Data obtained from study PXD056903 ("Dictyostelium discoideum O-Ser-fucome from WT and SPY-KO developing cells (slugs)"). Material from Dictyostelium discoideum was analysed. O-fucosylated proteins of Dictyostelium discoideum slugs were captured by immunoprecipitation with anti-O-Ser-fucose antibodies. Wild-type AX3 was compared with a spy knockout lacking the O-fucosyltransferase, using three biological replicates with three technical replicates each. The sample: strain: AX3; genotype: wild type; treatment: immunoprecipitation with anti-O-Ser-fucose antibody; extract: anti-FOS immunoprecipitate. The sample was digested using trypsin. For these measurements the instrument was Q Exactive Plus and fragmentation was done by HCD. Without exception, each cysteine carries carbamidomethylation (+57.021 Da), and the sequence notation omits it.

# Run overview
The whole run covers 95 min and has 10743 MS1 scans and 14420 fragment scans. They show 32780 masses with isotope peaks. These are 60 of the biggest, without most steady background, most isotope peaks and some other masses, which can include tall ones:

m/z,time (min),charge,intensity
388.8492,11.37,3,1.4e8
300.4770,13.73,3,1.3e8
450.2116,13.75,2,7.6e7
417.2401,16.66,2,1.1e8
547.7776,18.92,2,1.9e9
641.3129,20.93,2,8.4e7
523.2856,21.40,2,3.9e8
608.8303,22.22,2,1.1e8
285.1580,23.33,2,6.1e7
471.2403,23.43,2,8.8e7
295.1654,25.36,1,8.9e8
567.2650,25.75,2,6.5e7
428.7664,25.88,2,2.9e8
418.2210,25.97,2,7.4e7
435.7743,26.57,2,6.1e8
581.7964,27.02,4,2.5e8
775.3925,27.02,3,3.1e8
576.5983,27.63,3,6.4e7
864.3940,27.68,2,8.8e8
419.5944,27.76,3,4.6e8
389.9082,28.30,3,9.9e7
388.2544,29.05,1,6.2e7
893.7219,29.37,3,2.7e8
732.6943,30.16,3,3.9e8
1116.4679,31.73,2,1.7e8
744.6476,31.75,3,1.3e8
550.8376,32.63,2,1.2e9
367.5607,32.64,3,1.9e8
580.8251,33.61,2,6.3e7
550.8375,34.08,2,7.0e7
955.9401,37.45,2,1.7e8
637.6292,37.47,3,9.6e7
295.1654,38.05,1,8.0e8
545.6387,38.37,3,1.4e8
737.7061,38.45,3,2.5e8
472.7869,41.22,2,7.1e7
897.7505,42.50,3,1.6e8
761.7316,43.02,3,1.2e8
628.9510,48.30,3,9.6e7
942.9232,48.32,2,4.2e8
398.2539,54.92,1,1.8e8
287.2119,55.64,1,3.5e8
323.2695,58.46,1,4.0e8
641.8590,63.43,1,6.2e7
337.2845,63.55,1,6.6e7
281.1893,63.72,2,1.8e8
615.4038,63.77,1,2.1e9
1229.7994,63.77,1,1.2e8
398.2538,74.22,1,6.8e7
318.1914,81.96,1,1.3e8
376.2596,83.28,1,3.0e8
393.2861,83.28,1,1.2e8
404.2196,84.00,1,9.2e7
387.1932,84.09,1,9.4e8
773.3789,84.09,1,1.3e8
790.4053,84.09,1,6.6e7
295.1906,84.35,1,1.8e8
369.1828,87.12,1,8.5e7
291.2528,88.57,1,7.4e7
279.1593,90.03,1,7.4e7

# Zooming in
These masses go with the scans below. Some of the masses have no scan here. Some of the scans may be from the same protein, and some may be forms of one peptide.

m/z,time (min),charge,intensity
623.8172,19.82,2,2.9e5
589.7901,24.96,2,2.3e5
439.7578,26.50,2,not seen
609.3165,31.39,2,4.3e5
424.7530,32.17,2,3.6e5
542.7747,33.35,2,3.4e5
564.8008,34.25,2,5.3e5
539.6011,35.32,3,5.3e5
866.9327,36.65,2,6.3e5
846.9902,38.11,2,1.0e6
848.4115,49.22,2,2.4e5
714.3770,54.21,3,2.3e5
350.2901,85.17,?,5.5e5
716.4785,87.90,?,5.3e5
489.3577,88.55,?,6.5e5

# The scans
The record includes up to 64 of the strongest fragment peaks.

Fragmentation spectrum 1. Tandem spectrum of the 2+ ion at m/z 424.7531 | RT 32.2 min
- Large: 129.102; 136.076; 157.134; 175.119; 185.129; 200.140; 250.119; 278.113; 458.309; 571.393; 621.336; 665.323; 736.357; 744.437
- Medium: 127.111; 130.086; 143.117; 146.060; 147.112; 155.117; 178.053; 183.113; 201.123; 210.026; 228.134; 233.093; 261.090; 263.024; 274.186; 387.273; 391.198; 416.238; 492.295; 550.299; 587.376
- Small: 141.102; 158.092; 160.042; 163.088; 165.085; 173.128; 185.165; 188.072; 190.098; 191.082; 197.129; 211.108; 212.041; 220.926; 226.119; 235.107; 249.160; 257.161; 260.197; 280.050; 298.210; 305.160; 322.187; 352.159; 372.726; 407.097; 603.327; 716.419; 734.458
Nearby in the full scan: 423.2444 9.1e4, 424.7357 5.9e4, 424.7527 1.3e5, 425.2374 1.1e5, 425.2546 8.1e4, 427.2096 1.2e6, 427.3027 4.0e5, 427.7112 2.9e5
Likeliest peptide: NYLALVR
Estimated confidence: 99%
Ions assigned: 136.076 (Imm-Y); 157.134 (internal LA-CO); 158.092 (y1-NH3); 175.119 (y1); 185.129 (internal LA); 250.119 (a2); 257.161 (y2-NH3); 261.090 (b2-NH3); 274.186 (y2); 278.113 (b2); 298.210 (internal LAL); 387.273 (y3); 391.198 (b3); 416.238 (precursor-NH3++); 458.309 (y4); 571.393 (y5); 734.458 (y6)

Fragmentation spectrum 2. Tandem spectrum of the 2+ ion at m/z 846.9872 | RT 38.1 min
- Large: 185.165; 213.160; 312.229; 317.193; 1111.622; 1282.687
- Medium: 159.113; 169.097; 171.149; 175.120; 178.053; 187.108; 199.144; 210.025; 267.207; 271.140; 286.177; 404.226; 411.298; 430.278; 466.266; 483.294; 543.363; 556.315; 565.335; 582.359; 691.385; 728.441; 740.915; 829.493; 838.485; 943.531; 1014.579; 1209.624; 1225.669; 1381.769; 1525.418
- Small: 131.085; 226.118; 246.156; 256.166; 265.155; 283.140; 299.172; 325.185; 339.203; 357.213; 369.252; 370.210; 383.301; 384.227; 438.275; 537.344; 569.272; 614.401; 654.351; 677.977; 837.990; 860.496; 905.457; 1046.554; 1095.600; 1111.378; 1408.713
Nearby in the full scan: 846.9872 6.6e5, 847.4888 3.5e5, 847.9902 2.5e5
Likeliest peptide: VLVVGNPANTNALIAAR
Estimated confidence: 99%
Ions assigned: 169.097 (internal PA); 171.149 (internal VV-CO); 175.120 (y1); 185.165 (a2); 199.144 (internal VV); 213.160 (b2); 246.156 (y2); 256.166 (internal VVG); 271.140 (internal VGN); 283.140 (internal NPA); 299.172 (internal NAL); 312.229 (b3); 317.193 (y3); 369.252 (internal LVVG); 370.210 (internal VVGN); 383.301 (a4); 411.298 (b4); 430.278 (y4); 543.363 (y5); 556.315 (y11++); 565.335 (b6-NH3); 569.272 (internal PANTNA); 582.359 (b6); 614.401 (y6); 691.385 (y14++); 728.441 (y7); 740.915 (y15++); 829.493 (y8); 837.990 (precursor-H2O++); 838.485 (precursor-NH3++); 943.531 (y9); 1014.579 (y10); 1111.622 (y11); 1225.669 (y12); 1282.687 (y13); 1381.769 (y14)

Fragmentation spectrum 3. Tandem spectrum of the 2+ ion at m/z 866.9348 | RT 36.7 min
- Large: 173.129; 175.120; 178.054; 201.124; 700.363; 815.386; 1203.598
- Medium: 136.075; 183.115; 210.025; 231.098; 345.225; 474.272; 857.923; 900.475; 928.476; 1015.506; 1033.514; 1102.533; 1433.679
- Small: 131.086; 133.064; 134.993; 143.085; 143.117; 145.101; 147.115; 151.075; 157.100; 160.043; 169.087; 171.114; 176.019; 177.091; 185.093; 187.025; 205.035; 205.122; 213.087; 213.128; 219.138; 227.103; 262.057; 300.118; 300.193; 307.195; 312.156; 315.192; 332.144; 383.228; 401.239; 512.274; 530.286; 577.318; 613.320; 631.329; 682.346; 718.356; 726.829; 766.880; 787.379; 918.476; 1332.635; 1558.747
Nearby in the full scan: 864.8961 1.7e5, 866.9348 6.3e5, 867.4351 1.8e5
Likeliest peptide: SLVTETSSLDPEEGIR
Estimated confidence: 99%
Ions assigned: 143.117 (internal GI-CO); 171.114 (internal GI); 173.129 (a2); 175.120 (y1); 183.115 (b2-H2O); 185.093 (internal DP-CO); 201.124 (b2); 213.087 (internal DP); 227.103 (internal PE); 231.098 (internal TE); 300.193 (b3); 332.144 (internal TET); 345.225 (y3); 383.228 (b4-H2O); 401.239 (b4); 474.272 (y4); 512.274 (b5-H2O); 530.286 (b5); 613.320 (b6-H2O); 631.329 (b6); 682.346 (y6-H2O); 700.363 (y6); 718.356 (b7); 766.880 (y14++); 787.379 (b8-H2O); 815.386 (y7); 857.923 (precursor-H2O++); 900.475 (b9-H2O); 918.476 (b9); 928.476 (y8); 1015.506 (y9); 1033.514 (b10); 1102.533 (y10); 1203.598 (y11); 1332.635 (y12); 1433.679 (y13); 1558.747 (b15)

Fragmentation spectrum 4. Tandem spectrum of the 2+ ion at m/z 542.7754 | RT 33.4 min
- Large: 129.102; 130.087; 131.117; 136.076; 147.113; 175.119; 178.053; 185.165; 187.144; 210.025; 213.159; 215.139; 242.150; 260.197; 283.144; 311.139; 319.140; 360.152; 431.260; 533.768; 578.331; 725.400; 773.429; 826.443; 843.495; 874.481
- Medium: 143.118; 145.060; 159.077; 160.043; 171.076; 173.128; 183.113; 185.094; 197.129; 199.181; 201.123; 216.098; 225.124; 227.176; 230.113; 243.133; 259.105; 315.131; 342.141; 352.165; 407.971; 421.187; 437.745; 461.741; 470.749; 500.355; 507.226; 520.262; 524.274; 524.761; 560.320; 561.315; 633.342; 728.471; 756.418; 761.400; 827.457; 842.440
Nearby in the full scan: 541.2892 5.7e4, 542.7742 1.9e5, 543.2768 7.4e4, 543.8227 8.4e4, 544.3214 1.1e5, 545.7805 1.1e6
Likeliest peptide: GSNTFFGNLK
Estimated confidence: 99%
Ions assigned: 129.102 (y1-H2O); 130.087 (y1-NH3); 145.060 (b2); 147.113 (y1); 259.105 (b3); 260.197 (y2); 319.140 (internal FGN); 342.141 (b4-H2O); 352.165 (internal FFG); 360.152 (b4); 431.260 (y4); 461.741 (y8-H2O++); 470.749 (y8++); 507.226 (b5); 533.768 (precursor-H2O++); 578.331 (y5); 725.400 (y6); 826.443 (y7)

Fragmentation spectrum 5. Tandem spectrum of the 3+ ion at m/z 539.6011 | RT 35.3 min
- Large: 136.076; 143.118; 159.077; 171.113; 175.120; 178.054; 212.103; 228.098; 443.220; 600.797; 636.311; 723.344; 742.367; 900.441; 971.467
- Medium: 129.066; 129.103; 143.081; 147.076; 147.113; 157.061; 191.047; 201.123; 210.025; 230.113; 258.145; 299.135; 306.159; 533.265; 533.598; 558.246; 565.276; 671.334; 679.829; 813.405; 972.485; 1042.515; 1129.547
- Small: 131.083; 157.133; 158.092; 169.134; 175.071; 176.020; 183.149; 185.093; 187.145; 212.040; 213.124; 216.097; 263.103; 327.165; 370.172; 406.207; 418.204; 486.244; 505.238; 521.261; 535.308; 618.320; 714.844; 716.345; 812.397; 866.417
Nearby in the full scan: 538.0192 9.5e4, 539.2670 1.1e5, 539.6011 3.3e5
Likeliest peptide: GLSSAASAASAAIDHMR isolated at M+1
Estimated confidence: 99%
Ions assigned: 131.083 (internal SA-CO); 143.081 (internal AA); 143.118 (a2); 147.076 (internal SS-CO); 157.061 (internal SS-H2O); 158.092 (y1-NH3); 159.077 (internal SA); 171.113 (b2); 175.071 (internal SS); 175.120 (y1); 201.123 (internal LS); 212.103 (internal SAA-H2O); 230.113 (internal SAA); 258.145 (b3); 306.159 (y2); 327.165 (b4-H2O); 443.220 (y3); 486.244 (y9++); 533.265 (precursor-H2O+++); 533.598 (precursor-NH3+++); 558.246 (y4); 565.276 (y11++); 600.797 (y12++); 636.311 (y13++); 671.334 (y5); 679.829 (y14++); 714.844 (y15-NH3++); 716.345 (b9); 723.344 (y15++); 742.367 (y6); 813.405 (y7); 900.441 (y8); 971.467 (y9); 1042.515 (y10); 1129.547 (y11)

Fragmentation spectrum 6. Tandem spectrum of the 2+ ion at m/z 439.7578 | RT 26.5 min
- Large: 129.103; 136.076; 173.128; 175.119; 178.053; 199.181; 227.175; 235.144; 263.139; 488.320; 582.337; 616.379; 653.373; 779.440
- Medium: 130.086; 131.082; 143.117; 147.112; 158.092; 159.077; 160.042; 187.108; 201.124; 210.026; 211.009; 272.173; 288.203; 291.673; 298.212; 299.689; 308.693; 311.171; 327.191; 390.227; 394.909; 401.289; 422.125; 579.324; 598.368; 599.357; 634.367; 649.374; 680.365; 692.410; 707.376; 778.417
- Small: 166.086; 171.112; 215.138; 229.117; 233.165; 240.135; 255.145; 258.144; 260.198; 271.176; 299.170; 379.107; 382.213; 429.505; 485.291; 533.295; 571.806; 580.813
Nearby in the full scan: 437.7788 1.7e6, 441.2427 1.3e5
Likeliest peptide: VYQSLLR
Estimated confidence: 99%
Ions assigned: 136.076 (Imm-Y); 158.092 (y1-NH3); 173.128 (internal SL-CO); 175.119 (y1); 199.181 (internal LL-CO); 201.124 (internal SL); 227.175 (internal LL); 235.144 (a2); 263.139 (b2); 271.176 (y2-NH3); 288.203 (y2); 299.689 (y5-H2O++); 308.693 (y5++); 390.227 (y6++); 401.289 (y3); 488.320 (y4); 598.368 (y5-H2O); 599.357 (y5-NH3); 616.379 (y5); 779.440 (y6)

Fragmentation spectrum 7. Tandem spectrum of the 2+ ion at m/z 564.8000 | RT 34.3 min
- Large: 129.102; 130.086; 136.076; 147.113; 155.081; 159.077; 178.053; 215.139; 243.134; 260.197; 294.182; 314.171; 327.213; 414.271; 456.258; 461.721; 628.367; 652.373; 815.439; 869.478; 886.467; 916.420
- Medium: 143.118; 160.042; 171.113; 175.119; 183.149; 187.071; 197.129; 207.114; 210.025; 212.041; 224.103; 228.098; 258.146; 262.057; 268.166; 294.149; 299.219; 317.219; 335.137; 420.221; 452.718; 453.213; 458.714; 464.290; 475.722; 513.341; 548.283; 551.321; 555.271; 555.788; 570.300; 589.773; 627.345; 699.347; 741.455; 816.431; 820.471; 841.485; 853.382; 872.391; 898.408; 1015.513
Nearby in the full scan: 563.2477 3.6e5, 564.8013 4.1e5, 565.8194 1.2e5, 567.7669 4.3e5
Likeliest peptide: LEAYTSGIFK
Estimated confidence: 99%
Ions assigned: 129.102 (y1-H2O); 130.086 (y1-NH3); 136.076 (Imm-Y); 147.113 (y1); 215.139 (a2); 243.134 (b2); 258.146 (internal SGI); 294.182 (y2); 314.171 (b3); 464.290 (y4); 551.321 (y5); 555.788 (precursor-H2O++); 652.373 (y6); 815.439 (y7); 886.467 (y8); 1015.513 (y9)

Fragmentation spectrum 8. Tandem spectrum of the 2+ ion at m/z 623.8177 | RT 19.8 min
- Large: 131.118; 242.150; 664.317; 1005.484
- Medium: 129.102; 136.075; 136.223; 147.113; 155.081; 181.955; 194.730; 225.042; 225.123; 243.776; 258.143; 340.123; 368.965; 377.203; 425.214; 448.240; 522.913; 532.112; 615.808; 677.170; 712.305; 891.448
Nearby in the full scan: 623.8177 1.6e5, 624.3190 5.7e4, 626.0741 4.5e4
Likeliest peptide: IQNNITDATEK
Estimated confidence: 99%
Ions assigned: 129.102 (y1-H2O); 147.113 (y1); 225.123 (b2-NH3); 242.150 (b2); 258.143 (y2-H2O); 377.203 (y3); 448.240 (y4); 664.317 (y6); 891.448 (y8); 1005.484 (y9)

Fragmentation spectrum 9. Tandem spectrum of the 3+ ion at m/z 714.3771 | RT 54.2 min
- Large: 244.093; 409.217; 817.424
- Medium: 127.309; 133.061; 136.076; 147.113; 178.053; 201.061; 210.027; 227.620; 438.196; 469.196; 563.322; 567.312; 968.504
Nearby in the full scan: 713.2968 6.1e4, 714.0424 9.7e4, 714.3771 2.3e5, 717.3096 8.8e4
Likeliest peptide: DQPIILQCLELPGAMNSLK isolated at M+1
Estimated confidence: 90%
Ions assigned: 147.113 (y1); 244.093 (b2); 409.217 (y8++); 567.312 (b5); 817.424 (y8)

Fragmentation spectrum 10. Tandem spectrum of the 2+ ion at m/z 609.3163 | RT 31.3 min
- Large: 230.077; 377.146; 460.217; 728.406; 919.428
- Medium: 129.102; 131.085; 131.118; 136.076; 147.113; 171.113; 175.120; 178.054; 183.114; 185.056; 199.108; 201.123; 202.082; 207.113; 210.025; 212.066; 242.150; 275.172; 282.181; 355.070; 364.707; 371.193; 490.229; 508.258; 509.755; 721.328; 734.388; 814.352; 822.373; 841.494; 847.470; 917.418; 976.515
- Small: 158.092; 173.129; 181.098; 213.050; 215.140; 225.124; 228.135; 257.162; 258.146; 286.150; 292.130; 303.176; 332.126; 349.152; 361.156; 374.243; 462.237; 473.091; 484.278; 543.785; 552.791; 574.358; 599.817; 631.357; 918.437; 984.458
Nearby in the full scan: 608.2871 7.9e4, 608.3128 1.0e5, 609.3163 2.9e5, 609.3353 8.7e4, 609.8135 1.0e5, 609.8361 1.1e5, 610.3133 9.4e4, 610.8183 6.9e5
Likeliest peptide: DNFIPTVQQR
Estimated confidence: 99%
Ions assigned: 158.092 (y1-NH3); 171.113 (internal PT-CO); 173.129 (internal TV-CO); 175.120 (y1); 181.098 (internal PT-H2O); 183.114 (internal TV-H2O); 199.108 (internal PT); 201.123 (internal TV); 202.082 (a2); 212.066 (b2-H2O); 213.050 (b2-NH3); 228.135 (internal VQ); 230.077 (b2); 286.150 (y2-NH3); 303.176 (y2); 349.152 (a3); 364.707 (y6++); 377.146 (b3); 462.237 (a4); 490.229 (b4); 631.357 (y5); 728.406 (y6); 841.494 (y7)

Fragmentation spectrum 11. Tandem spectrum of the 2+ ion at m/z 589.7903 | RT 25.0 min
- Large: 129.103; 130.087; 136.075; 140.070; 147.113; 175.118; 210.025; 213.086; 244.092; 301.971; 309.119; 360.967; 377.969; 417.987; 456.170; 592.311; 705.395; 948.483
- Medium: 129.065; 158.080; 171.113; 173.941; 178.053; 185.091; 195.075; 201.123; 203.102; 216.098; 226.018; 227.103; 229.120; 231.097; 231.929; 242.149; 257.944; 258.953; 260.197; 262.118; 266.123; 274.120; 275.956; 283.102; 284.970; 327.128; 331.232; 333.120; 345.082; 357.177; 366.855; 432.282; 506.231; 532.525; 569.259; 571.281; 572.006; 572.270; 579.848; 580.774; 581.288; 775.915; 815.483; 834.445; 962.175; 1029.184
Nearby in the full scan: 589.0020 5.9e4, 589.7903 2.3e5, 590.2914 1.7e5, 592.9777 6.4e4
Likeliest peptide: ETNELCTAIK
Estimated confidence: 99%
Ions assigned: 129.103 (y1-H2O); 130.087 (y1-NH3); 147.113 (y1); 203.102 (a2); 213.086 (b2-H2O); 231.097 (b2); 260.197 (y2); 327.128 (b3-H2O); 331.232 (y3); 333.120 (internal CTA); 357.177 (internal NEL); 432.282 (y4); 456.170 (b4-H2O); 569.259 (b5-H2O); 592.311 (y5); 705.395 (y6); 834.445 (y7); 948.483 (y8)

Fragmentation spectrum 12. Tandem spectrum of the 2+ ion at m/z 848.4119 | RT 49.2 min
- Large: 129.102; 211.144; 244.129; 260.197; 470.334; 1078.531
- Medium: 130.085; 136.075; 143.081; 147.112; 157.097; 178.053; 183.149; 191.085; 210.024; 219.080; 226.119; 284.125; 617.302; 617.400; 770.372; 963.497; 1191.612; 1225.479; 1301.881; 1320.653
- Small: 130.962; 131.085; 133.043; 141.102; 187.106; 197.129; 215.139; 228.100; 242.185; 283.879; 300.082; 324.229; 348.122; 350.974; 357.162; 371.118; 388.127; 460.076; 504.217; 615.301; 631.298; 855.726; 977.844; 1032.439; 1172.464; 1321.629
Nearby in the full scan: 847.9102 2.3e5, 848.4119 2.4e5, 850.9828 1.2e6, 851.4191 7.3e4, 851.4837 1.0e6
Likeliest peptide: GVSMELDDCAFPLLK isolated at M+1
Estimated confidence: 99%
Ions assigned: 129.102 (a2); 130.085 (y1-NH3); 133.043 (Imm-C(cam)); 147.112 (y1); 157.097 (b2); 183.149 (internal PL-CO); 187.106 (internal VS); 191.085 (internal SM-CO); 211.144 (internal PL); 219.080 (internal SM); 226.119 (b3-H2O); 242.185 (y2-H2O); 244.129 (b3); 260.197 (y2); 324.229 (internal PLL); 348.122 (internal SME); 357.162 (b4-H2O); 470.334 (y4); 504.217 (b5); 617.302 (b6); 617.400 (y5); 963.497 (y8); 1078.531 (y9); 1191.612 (y10); 1225.479 (b11); 1320.653 (y11)

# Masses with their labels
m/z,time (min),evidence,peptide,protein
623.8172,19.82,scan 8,IQNNITDATEK,gacC
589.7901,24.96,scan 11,ETNELCTAIK,prp19
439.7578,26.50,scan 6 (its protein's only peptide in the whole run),VYQSLLR,tipA (rests on one peptide)
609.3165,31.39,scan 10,DNFIPTVQQR,mdhB
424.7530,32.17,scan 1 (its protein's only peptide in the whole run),NYLALVR,GTPase-activating Rap/Ran-GAP domain-like protein 3 (Q54Q75) (rests on one peptide)
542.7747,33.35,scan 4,GSNTFFGNLK,gacC
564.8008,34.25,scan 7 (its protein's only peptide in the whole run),LEAYTSGIFK,ctsZ (rests on one peptide)
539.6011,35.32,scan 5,GLSSAASAASAAIDHMR isolated at M+1,mdhB
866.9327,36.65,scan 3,SLVTETSSLDPEEGIR,cs
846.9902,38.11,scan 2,VLVVGNPANTNALIAAR,mdhB
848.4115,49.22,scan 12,GVSMELDDCAFPLLK isolated at M+1,mdhB
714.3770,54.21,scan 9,DQPIILQCLELPGAMNSLK isolated at M+1,mdhB
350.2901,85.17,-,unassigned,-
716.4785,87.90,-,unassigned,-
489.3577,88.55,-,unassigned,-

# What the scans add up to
- Scans 2, 5, 9, 10 and 12: 5 peptides of Probable malate dehydrogenase 2, mitochondrial (mdhB, Q54D04). These scans cover residues 53-86, 147-163, 238-247 and 256-272 of its 348 residues.
- Scans 4 and 8: 2 peptides of Rho GTPase-activating protein gacC (gacC, Q54PG5). These scans cover residues 19-28 and 283-293 of its 399 residues.